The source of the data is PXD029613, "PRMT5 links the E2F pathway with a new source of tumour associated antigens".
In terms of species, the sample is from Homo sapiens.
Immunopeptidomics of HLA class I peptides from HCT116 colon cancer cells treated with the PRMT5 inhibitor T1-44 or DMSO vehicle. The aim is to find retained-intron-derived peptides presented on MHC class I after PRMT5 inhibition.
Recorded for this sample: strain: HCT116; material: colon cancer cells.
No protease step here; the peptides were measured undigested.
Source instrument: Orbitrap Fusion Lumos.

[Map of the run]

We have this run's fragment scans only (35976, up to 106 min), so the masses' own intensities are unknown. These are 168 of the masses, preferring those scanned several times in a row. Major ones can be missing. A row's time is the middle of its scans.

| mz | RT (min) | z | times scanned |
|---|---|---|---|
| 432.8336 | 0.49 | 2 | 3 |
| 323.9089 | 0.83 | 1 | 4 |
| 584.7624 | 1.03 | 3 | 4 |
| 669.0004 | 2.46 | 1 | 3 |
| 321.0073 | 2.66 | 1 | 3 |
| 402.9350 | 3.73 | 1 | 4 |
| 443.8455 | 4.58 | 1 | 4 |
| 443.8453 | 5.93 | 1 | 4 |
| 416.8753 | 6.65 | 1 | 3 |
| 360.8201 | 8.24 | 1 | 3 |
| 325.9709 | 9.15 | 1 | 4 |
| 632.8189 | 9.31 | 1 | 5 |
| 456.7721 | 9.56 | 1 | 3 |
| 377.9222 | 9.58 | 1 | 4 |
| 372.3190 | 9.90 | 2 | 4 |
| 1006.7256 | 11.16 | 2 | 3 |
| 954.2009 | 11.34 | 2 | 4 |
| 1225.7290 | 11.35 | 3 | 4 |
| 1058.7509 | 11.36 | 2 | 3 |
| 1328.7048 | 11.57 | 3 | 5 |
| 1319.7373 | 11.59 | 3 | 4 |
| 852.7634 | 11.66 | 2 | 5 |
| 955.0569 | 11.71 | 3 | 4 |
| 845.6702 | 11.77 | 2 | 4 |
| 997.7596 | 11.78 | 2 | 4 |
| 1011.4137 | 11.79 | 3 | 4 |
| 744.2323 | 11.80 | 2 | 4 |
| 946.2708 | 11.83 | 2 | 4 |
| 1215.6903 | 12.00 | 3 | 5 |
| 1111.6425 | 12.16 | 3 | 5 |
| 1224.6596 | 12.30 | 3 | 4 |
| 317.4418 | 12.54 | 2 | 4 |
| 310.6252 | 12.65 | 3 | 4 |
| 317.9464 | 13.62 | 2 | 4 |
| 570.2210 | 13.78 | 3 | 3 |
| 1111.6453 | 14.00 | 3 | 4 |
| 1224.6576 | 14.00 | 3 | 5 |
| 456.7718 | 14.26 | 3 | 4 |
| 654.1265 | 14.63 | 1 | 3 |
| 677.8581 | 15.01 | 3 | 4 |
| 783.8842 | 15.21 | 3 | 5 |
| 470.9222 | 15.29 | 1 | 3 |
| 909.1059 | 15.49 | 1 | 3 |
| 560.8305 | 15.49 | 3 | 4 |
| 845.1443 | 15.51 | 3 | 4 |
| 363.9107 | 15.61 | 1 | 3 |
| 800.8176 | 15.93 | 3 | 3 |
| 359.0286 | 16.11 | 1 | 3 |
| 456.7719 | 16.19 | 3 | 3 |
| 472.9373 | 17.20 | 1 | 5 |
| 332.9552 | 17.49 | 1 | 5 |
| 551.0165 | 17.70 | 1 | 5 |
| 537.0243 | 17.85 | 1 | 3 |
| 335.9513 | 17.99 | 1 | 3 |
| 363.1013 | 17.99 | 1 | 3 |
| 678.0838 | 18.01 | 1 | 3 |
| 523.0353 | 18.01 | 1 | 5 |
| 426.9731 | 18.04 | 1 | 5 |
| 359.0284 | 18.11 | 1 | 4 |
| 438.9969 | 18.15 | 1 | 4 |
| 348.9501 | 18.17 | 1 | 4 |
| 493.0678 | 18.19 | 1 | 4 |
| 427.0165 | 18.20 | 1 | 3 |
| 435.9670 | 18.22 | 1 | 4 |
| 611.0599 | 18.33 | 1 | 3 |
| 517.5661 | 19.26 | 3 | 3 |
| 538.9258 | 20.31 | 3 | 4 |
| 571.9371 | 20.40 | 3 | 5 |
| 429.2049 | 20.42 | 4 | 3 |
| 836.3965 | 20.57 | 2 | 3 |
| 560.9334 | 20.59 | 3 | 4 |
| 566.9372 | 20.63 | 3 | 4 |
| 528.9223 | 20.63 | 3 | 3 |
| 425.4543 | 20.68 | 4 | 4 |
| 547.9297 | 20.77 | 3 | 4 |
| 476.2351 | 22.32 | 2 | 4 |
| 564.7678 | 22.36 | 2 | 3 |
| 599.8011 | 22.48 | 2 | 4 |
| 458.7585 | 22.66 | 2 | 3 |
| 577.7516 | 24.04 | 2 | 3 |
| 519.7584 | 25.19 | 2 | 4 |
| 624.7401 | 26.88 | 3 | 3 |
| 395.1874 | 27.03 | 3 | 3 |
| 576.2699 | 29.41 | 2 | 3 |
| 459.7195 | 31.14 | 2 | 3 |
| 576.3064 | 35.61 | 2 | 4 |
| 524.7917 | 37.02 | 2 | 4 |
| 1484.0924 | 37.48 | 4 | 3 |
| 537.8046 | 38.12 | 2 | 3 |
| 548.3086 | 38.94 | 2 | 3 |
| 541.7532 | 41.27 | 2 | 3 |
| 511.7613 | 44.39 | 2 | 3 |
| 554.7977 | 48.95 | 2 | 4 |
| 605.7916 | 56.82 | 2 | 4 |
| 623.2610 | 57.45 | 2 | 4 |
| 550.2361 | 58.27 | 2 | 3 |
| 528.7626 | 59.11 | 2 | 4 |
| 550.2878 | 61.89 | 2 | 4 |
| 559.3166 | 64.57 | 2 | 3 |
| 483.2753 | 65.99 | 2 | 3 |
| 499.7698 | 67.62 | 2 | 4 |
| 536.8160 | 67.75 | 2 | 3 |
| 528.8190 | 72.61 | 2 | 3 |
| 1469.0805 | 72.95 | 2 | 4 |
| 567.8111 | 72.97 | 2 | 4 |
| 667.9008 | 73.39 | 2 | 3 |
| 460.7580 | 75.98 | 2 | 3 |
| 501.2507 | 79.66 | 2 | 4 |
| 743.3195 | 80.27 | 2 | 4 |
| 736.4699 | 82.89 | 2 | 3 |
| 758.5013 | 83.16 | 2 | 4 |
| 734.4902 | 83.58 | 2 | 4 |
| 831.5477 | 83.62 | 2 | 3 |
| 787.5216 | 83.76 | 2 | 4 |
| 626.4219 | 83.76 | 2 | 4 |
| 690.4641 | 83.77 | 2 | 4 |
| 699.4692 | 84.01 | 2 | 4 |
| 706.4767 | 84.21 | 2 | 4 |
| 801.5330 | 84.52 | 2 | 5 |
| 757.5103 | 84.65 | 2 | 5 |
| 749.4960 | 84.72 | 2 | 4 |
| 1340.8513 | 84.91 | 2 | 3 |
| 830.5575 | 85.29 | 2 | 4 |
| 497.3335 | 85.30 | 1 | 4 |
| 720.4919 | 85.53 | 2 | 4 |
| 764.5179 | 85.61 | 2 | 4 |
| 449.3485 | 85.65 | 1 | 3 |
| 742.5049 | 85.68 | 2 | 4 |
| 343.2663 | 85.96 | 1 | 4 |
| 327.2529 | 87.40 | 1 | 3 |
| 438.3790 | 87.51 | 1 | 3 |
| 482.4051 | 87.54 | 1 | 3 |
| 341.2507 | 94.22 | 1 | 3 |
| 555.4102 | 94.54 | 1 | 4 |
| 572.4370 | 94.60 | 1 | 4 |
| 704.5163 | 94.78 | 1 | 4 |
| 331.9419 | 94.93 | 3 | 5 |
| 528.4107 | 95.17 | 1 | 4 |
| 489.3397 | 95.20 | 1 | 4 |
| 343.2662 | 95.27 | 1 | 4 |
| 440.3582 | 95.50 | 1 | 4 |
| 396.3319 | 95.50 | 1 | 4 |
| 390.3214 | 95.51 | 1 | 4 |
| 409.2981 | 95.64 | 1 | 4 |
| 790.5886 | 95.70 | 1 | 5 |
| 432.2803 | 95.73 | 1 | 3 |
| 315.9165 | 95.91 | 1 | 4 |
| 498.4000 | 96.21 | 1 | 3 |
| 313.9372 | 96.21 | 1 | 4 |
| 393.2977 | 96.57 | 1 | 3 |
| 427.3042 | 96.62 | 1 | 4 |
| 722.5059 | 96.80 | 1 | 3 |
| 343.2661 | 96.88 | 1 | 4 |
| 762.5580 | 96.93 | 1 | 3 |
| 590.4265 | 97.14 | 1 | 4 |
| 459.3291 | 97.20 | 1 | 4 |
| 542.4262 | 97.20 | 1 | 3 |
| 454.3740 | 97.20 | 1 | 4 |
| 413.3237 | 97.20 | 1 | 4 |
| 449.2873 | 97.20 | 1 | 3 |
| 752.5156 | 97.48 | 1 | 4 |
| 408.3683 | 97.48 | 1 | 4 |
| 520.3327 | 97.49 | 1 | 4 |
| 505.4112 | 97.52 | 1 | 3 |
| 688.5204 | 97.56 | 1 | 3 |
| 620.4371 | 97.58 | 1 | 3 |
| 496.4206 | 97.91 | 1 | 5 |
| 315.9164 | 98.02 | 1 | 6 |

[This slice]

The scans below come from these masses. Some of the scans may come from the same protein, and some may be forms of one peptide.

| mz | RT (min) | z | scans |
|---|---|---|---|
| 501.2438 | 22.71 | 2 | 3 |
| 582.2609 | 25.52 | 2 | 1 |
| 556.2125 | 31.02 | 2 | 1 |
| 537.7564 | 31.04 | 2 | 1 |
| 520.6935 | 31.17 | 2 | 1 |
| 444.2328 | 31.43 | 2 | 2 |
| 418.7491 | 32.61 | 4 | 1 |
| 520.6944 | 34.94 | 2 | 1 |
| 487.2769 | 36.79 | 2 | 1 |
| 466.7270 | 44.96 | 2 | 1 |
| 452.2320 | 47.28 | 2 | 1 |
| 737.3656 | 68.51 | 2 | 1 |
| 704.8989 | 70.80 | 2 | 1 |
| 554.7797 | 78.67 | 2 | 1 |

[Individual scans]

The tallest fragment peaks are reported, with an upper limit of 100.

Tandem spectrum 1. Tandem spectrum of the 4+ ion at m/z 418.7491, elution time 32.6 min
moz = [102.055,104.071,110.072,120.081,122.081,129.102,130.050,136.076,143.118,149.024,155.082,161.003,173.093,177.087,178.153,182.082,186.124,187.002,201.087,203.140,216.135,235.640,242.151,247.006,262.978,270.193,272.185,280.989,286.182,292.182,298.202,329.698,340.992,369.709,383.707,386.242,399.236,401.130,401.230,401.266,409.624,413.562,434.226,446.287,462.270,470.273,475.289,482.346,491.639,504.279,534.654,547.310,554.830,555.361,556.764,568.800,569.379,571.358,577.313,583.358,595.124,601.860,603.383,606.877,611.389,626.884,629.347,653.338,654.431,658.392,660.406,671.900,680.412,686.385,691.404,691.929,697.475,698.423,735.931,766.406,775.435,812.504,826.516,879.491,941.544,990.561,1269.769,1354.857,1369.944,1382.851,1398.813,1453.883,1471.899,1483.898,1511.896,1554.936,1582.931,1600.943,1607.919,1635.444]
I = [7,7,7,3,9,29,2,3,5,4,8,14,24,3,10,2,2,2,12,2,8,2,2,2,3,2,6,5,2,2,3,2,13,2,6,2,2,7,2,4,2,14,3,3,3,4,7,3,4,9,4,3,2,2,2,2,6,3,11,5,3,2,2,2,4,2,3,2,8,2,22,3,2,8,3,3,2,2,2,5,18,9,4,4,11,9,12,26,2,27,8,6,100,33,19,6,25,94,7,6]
Proposed sequence: AEIRLVSKDGKSKGIA (firm)
Matched peaks: 102.055: imm(E), 173.093: a2, 186.124: int(GK), 201.087: b2, 203.140: y2, 216.135: int(SK), 235.640: b4++, 242.151: y3-H2O, 270.193: int(IR), 292.182: b5++, 386.242: int(SKGI), 399.236: int(EIR), 470.273: b4, 475.289: y5, 482.346: int(IRLV), 555.361: a5, 583.358: b5, 601.860: y12++, 603.383: y6, 660.406: y7, 775.435: y8, 990.561: y10, 1453.883: y14-H2O, 1471.899: y14, 1554.936: a15, 1582.931: b15, 1600.943: y15

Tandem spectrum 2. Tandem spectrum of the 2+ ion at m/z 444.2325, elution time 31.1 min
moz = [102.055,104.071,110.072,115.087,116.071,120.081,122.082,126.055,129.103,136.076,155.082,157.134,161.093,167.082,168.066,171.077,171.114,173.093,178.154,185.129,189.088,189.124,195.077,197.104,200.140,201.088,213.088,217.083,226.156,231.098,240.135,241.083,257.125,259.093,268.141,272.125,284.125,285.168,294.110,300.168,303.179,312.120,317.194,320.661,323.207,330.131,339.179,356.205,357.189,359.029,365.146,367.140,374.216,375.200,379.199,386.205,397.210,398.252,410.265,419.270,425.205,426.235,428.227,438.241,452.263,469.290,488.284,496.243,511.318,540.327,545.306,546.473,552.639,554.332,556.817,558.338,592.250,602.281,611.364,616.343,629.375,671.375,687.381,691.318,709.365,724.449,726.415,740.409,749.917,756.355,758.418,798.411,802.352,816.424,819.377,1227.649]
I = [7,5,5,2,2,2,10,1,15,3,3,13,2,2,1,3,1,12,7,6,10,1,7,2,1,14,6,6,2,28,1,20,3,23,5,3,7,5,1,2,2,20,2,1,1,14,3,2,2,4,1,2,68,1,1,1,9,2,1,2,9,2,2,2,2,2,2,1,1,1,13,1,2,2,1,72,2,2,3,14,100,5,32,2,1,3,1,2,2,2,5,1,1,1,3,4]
Proposed sequence: EEALAGRAA (firm)
Matched peaks: 102.055: a1, 157.134: int(AL-CO), 161.093: y2, 173.093: int(EA-CO), 185.129: int(AL), 201.088: int(EA), 231.098: a2, 241.083: b2-H2O, 259.093: b2, 285.168: int(AGR), 300.168: y3-NH3, 312.120: b3-H2O, 317.194: y3, 330.131: b3, 356.205: y4-H2O, 357.189: y4-NH3, 374.216: y4, 398.252: int(LAGR), 425.205: b4-H2O, 428.227: y5-NH3, 496.243: b5-H2O, 558.338: y6, 629.375: y7, 709.365: b7-H2O, 740.409: y8-H2O, 758.418: y8, 798.411: b8

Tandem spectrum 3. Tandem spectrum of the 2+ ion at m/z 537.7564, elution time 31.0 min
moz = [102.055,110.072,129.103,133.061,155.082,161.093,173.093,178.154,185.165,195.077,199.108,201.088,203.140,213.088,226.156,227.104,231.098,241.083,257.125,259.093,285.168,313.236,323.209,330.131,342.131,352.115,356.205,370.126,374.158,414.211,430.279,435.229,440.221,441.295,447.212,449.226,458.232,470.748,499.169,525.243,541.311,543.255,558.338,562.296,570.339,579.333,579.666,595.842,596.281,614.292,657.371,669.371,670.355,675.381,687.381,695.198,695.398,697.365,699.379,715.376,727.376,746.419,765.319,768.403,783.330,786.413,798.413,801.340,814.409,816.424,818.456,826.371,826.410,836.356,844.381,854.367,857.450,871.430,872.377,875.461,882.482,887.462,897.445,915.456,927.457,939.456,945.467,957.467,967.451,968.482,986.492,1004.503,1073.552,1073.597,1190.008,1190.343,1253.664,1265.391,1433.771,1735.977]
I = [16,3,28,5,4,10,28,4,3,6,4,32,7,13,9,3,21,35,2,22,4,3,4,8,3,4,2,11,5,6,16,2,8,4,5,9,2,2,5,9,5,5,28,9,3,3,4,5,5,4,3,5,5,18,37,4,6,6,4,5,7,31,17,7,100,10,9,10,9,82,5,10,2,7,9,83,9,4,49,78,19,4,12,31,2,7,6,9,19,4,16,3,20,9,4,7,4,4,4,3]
Proposed sequence: EEEEQRAIA (firm)
Matched peaks: 102.055: a1, 203.140: y2, 231.098: a2, 241.083: b2-H2O, 259.093: b2, 285.168: int(QR), 356.205: int(QRA), 370.126: b3-H2O, 414.211: int(EQR), 430.279: y4, 499.169: b4-H2O, 541.311: y5-NH3, 543.255: int(EEQR), 558.338: y5, 669.371: y6-H2O, 670.355: y6-NH3, 687.381: y6, 783.330: b6-H2O, 798.413: y7-H2O, 801.340: b6, 816.424: y7, 844.381: a7, 854.367: b7-H2O, 872.377: b7, 927.457: y8-H2O, 945.467: y8, 967.451: b8-H2O

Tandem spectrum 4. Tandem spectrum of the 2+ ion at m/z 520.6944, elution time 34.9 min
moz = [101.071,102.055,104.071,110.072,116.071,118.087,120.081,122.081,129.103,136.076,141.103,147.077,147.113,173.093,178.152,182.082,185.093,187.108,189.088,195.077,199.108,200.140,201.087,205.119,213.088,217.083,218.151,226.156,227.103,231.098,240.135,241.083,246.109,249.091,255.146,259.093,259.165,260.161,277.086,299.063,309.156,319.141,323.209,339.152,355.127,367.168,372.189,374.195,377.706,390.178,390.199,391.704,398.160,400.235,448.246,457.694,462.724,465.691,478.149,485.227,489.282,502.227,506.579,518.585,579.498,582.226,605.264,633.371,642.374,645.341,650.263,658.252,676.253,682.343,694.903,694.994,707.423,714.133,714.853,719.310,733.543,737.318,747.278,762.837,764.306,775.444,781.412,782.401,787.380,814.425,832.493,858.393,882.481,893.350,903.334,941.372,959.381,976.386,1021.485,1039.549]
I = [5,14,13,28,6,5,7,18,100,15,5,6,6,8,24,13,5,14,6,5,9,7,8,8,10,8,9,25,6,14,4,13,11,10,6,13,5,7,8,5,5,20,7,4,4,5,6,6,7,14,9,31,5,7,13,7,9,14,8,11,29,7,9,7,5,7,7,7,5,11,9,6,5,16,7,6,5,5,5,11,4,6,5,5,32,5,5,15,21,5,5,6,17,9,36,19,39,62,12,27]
Proposed sequence: M(ox)ENEMAHY (good)
Matched peaks: 102.055: imm(E), 110.072: imm(H), 136.076: imm(Y), 182.082: y1, 213.088: b2-CH4SO, 249.091: a2, 277.086: b2, 319.141: y2, 390.178: y3, 650.263: y5, 658.252: b6-CH4SO, 747.278: y6-NH3, 764.306: y6, 893.350: y7

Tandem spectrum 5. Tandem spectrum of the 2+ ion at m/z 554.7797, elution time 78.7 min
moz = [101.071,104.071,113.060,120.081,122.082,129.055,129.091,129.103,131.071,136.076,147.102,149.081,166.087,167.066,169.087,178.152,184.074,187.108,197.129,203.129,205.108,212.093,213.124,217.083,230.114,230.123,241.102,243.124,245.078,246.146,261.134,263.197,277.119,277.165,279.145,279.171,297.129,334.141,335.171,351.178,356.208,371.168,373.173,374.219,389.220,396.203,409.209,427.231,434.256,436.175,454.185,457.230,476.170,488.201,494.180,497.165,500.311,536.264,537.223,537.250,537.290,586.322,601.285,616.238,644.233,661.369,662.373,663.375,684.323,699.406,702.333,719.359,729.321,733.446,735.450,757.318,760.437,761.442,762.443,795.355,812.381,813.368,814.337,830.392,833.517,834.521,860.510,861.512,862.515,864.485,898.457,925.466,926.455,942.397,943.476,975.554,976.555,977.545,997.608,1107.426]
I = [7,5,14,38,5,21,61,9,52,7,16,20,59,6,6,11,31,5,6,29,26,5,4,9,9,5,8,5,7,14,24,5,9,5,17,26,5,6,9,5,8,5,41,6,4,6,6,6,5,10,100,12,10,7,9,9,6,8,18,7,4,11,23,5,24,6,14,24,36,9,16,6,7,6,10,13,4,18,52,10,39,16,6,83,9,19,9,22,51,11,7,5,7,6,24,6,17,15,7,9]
Proposed sequence: DEKDLTQLF (firm)
Matched peaks: 101.071: imm(Q), 120.081: imm(F), 166.087: y1, 217.083: a2, 245.078: b2, 279.171: y2, 373.173: b3, 389.220: y3-H2O, 488.201: b4, 601.285: b5, 684.323: b6-H2O, 702.333: b6, 719.359: y6-NH3, 812.381: b7-H2O, 813.368: b7-NH3, 830.392: b7, 864.485: y7, 925.466: b8-H2O, 926.455: b8-NH3, 943.476: b8

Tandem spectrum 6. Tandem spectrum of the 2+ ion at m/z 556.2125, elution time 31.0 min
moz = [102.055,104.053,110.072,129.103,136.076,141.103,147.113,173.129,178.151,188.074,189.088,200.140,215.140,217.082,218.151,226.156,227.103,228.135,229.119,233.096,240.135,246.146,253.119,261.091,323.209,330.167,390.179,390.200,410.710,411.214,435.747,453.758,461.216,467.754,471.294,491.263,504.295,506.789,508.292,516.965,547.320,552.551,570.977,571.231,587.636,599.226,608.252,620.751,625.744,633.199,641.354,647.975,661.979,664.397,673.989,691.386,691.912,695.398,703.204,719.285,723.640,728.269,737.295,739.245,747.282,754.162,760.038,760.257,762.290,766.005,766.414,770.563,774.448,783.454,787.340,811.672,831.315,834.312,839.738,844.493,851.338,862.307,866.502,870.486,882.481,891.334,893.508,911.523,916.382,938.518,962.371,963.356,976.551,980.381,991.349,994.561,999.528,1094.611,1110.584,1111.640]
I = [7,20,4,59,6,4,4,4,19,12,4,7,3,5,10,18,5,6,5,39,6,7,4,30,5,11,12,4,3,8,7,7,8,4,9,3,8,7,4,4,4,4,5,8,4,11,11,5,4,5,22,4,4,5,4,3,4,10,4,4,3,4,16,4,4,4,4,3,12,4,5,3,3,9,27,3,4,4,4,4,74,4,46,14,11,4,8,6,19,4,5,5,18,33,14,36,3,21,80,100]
Relative to scan 4, the neutral mass is about 71.04 Da heavier. Shifted by that mass: that scan's y1 to 253.119 (y2 here), y2 to 390.179 (y3 here), y3 to 461.216 (y4 here).
Proposed sequence: MENEM(ox)AHYA (firm)
Matched peaks: 102.055: imm(E), 104.053: imm(M), 110.072: imm(H), 136.076: imm(Y), 233.096: a2, 253.119: y2, 261.091: b2, 390.179: y3, 461.216: y4, 608.252: y5, 633.199: b5-H2O, 719.285: y6-H2O, 737.295: y6, 787.340: y7-CH4SO, 834.312: y7-NH3, 851.338: y7, 916.382: y8-CH4SO, 962.371: y8-H2O, 963.356: y8-NH3, 980.381: y8
Apparently also in the isolation window: IEKKFHPDV/2 at m/z 556.81, with 330.167: y3, 783.454: b6, 870.486: y7, 999.528: y8

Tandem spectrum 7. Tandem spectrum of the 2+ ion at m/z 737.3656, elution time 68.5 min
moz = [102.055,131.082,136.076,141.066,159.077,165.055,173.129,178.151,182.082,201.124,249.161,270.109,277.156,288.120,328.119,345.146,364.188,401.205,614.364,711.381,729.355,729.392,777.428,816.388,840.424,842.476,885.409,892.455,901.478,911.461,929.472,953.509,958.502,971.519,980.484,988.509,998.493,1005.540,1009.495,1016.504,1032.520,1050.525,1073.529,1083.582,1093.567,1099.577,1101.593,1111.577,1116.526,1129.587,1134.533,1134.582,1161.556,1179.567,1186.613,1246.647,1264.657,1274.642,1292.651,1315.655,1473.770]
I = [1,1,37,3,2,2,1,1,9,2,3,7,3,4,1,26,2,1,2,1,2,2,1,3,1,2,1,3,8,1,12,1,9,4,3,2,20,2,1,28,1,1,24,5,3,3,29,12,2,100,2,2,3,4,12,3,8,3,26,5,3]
Proposed sequence: GTEIDGRSISLYY (firm)
Matched peaks: 102.055: imm(E), 131.082: a2, 136.076: imm(Y), 141.066: b2-H2O, 159.077: b2, 173.129: int(SI-CO), 182.082: y1, 201.124: int(SI), 249.161: int(LY-CO), 270.109: b3-H2O, 277.156: int(LY), 288.120: b3, 345.146: y2, 364.188: int(SLY), 401.205: b4, 729.355: b7, 816.388: b8, 901.478: y7, 911.461: b9-H2O, 929.472: b9, 958.502: y8, 988.509: a10, 998.493: b10-H2O, 1016.504: b10, 1073.529: y9, 1101.593: a11, 1111.577: b11-H2O, 1129.587: b11, 1186.613: y10, 1264.657: a12, 1274.642: b12-H2O, 1292.651: b12, 1315.655: y11

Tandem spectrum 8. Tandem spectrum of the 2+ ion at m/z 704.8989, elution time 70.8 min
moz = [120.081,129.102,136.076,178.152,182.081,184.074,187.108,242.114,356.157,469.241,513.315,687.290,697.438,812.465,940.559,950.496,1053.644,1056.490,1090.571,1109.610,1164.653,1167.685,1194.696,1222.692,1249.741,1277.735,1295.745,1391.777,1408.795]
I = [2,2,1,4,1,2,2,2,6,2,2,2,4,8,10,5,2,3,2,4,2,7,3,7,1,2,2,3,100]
Proposed sequence: (ac)-AQNLKDLAGRLPA (firm)
Matched peaks: 187.108: y2, 242.114: b2, 356.157: b3, 469.241: b4, 513.315: y5, 697.438: y7, 812.465: y8, 940.559: y9, 1053.644: y10, 1109.610: b10, 1167.685: y11, 1194.696: a11, 1222.692: b11, 1277.735: y12-H2O, 1295.745: y12, 1408.795: prec

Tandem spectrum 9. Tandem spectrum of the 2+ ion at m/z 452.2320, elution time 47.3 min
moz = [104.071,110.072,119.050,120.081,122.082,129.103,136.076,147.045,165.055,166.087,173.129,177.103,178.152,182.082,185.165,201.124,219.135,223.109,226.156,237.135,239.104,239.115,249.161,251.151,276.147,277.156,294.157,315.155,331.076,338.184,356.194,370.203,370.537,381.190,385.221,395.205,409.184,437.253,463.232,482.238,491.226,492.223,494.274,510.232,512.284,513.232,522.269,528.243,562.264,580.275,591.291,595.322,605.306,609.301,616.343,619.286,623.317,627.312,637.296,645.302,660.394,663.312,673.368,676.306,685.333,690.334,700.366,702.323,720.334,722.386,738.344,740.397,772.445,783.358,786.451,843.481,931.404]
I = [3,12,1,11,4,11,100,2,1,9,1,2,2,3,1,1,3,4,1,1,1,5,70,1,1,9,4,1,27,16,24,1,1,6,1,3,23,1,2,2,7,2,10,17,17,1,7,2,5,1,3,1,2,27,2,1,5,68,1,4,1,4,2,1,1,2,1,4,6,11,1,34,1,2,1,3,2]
Proposed sequence: YLDGVHTV (firm)
Matched peaks: 110.072: imm(H), 136.076: imm(Y), 201.124: y2-H2O, 219.135: y2, 237.135: int(VH), 239.115: int(HT), 249.161: a2, 277.156: b2, 294.157: int(GVH), 338.184: y3-H2O, 356.194: y3, 395.205: int(GVHT), 409.184: int(DGVH), 437.253: y4-H2O, 494.274: y5-H2O, 512.284: y5, 609.301: y6-H2O, 627.312: y6, 685.333: b6, 722.386: y7-H2O, 740.397: y7

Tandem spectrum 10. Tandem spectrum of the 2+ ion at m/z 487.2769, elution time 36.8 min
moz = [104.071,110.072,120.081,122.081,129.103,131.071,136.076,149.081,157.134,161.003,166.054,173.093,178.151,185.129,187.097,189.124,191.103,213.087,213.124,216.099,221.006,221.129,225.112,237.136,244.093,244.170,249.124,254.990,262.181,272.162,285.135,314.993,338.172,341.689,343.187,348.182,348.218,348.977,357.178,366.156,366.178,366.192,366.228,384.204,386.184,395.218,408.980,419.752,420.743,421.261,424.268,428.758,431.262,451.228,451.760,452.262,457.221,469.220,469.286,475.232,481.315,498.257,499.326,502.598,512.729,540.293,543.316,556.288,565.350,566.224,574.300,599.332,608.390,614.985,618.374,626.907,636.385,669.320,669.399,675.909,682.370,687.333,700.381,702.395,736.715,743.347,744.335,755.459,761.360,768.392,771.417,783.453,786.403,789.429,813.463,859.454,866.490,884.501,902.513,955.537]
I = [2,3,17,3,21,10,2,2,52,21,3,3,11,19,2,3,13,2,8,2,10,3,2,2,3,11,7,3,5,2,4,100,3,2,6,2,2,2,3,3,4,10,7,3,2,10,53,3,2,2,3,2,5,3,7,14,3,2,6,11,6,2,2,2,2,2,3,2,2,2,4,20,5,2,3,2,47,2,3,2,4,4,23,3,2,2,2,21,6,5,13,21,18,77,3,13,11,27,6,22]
Proposed sequence: ALSKVHFTA (firm)
Matched peaks: 110.072: imm(H), 120.081: imm(F), 157.134: a2, 173.093: y2-H2O, 185.129: b2, 191.103: y2, 221.129: int(FT-CO), 237.136: int(VH), 249.124: int(FT), 272.162: b3, 285.135: int(HF), 338.172: y3, 343.187: y6-NH3++, 384.204: int(VHF), 386.184: int(HFT), 395.218: y7++, 451.760: y8++, 452.262: int(SKVH), 457.221: y4-H2O, 475.232: y4, 481.315: b5-H2O, 499.326: b5, 556.288: y5-H2O, 574.300: y5, 608.390: a6, 618.374: b6-H2O, 636.385: b6, 702.395: y6, 755.459: a7, 771.417: y7-H2O, 783.453: b7, 789.429: y7, 866.490: b8-H2O, 884.501: b8, 902.513: y8

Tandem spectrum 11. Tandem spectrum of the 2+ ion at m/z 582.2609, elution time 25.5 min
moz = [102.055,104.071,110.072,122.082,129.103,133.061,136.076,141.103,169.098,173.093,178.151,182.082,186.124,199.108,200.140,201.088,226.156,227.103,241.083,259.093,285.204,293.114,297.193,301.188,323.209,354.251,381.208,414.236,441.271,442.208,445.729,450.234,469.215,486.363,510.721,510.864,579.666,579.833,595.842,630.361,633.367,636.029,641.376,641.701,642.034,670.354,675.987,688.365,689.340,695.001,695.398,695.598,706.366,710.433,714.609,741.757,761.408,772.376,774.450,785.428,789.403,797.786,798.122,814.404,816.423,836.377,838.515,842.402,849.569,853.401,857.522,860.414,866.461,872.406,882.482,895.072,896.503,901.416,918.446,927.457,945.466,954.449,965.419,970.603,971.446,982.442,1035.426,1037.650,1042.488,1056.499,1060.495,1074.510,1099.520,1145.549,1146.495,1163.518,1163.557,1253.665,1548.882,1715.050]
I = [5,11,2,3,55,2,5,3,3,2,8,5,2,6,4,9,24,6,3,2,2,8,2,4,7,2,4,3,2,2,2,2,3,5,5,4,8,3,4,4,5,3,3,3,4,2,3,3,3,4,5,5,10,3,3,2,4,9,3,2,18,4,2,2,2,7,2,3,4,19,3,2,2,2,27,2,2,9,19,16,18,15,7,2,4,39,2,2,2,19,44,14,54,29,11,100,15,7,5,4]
Proposed sequence: KRYSGNM(ox)EY (good)
Matched peaks: 102.055: imm(E), 136.076: imm(Y), 182.082: y1, 285.204: b2, 293.114: y2-H2O, 689.340: b6-NH3, 706.366: b6, 789.403: b7-CH4SO, 836.377: b7-NH3, 853.401: b7, 918.446: b8-CH4SO, 954.449: a8, 965.419: b8-NH3, 982.442: b8, 1035.426: y8, 1163.518: prec

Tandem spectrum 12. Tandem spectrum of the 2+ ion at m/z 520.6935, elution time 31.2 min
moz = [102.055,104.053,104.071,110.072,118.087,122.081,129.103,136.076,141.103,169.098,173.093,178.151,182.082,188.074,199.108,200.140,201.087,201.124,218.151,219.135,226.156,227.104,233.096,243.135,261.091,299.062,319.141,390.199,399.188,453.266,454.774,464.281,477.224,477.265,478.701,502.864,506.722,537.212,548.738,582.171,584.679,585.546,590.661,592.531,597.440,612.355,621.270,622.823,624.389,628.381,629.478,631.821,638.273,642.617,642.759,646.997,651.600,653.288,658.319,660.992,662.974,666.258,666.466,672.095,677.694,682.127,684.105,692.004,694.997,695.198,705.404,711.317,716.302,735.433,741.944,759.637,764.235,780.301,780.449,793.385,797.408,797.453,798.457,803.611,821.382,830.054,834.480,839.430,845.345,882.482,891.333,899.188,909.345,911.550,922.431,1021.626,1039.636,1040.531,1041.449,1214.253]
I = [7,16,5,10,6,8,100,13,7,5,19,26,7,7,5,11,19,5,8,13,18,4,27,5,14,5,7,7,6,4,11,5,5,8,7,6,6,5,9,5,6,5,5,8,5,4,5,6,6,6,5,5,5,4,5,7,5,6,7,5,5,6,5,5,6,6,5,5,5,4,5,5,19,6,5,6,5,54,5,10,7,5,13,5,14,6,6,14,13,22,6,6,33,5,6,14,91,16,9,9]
Relative to scan 6, this peptide measures about 71.04 Da lighter. The peaks in common include scan 6's b2. Moved by the same mass: that scan's y2 to 182.082 (y1 here), y3 to 319.141 (y2 here), y5 to 537.212 (y4 here), y6 to 666.258 (y5 here), y7 to 780.301 (y6 here).
Proposed sequence: MENEM(ox)AHY (firm)
Matched peaks: 102.055: imm(E), 104.053: imm(M), 110.072: imm(H), 136.076: imm(Y), 182.082: y1, 233.096: a2, 261.091: b2, 319.141: y2, 537.212: y4, 666.258: y5, 716.302: y6-CH4SO, 780.301: y6, 845.345: y7-CH4SO, 891.333: y7-H2O, 909.345: y7

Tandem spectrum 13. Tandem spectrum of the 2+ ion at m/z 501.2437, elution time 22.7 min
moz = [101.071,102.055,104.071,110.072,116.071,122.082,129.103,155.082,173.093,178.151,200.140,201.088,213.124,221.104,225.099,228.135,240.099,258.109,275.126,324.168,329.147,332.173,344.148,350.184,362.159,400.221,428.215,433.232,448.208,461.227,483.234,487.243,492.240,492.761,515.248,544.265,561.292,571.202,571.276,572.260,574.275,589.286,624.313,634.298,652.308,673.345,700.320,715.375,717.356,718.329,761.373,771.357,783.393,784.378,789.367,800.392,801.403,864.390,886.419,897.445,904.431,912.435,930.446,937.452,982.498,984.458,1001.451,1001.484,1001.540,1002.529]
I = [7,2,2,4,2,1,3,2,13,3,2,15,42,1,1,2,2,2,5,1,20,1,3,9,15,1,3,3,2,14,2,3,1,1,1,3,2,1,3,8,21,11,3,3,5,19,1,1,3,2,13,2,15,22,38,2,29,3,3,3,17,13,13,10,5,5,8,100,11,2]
Proposed sequence: AEQVSHHPP (firm)
Matched peaks: 101.071: imm(Q), 102.055: imm(E), 110.072: imm(H), 116.071: y1, 173.093: a2, 200.140: int(QV-CO), 201.088: b2, 213.124: y2, 225.099: int(SH), 228.135: int(QV), 240.099: int(EQ-H2O), 258.109: int(EQ), 275.126: int(HH), 324.168: int(VSH), 329.147: b3, 332.173: y3-H2O, 344.148: int(SHH-H2O), 350.184: y3, 362.159: int(SHH), 400.221: a4, 428.215: b4, 461.227: int(VSHH), 487.243: y4, 492.240: prec-H2O++, 515.248: b5, 574.275: y5, 624.313: a6, 634.298: b6-H2O, 652.308: b6, 673.345: y6, 761.373: a7, 771.357: b7-H2O, 783.393: y7-H2O, 784.378: y7-NH3, 789.367: b7, 801.403: y7, 886.419: b8, 912.435: y8-H2O, 930.446: y8, 1001.484: prec

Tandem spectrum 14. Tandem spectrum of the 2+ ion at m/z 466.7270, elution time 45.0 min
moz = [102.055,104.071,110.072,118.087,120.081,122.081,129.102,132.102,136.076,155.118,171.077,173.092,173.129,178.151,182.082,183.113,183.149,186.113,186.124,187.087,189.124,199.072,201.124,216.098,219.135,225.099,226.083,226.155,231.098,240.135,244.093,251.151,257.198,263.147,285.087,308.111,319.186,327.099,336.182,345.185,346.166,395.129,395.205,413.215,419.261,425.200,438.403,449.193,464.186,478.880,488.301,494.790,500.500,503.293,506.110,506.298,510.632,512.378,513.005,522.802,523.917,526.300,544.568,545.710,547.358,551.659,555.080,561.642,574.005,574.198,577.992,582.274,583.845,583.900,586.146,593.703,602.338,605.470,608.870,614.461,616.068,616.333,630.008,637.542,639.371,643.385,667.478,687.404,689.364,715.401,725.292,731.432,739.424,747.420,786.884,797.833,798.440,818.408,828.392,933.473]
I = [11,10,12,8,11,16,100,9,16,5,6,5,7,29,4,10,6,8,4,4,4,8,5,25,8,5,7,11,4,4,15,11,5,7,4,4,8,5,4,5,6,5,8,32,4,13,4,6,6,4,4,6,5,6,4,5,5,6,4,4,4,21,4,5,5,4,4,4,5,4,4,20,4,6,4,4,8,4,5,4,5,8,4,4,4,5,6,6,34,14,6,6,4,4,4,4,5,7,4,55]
Proposed sequence: NEYIHSGL (firm)
Matched peaks: 102.055: imm(E), 110.072: imm(H), 132.102: y1, 136.076: imm(Y), 189.124: y2, 216.098: a2, 226.083: b2-H2O, 244.093: b2, 336.182: y6-H2O++, 345.185: y6++, 395.205: y4-H2O, 413.215: y4, 526.300: y5, 689.364: y6, 818.408: y7

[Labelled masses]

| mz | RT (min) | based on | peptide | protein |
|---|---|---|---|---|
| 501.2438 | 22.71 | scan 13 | AEQVSHHPP | OSBPL9 (or a close relative) |
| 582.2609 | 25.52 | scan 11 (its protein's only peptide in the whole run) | KRYSGNM(ox)EY | LATS1 (rests on one peptide) |
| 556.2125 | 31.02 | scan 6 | MENEM(ox)AHYA | GARS1 |
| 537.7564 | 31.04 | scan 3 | EEEEQRAIA | EIF4G2 |
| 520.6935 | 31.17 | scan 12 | MENEM(ox)AHY | GARS1 |
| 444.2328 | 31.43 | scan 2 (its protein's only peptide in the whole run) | EEALAGRAA | CCDC61 (rests on one peptide) |
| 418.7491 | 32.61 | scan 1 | AEIRLVSKDGKSKGIA | NCL |
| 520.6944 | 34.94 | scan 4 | M(ox)ENEMAHY | GARS1 |
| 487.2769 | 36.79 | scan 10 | ALSKVHFTA | SND1 |
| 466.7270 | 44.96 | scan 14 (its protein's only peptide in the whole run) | NEYIHSGL | ELK3 (rests on one peptide) |
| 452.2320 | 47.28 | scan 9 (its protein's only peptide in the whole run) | YLDGVHTV | PPIL4 (rests on one peptide) |
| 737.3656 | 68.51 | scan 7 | GTEIDGRSISLYY | NCL |
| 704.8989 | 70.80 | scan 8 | (ac)-AQNLKDLAGRLPA | PHB2 |
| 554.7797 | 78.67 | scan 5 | DEKDLTQLF | DPP7 |

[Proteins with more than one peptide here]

- Scans 1 and 7: 2 peptides of Nucleolin (NCL, P19338). These scans cover residues 417-432 and 451-463 of its 710 residues.
- Scans 4, 6 and 12: 2 peptides of Glycine--tRNA ligase (GARS1, P41250). These scans cover residues 433-441 of its 739 residues.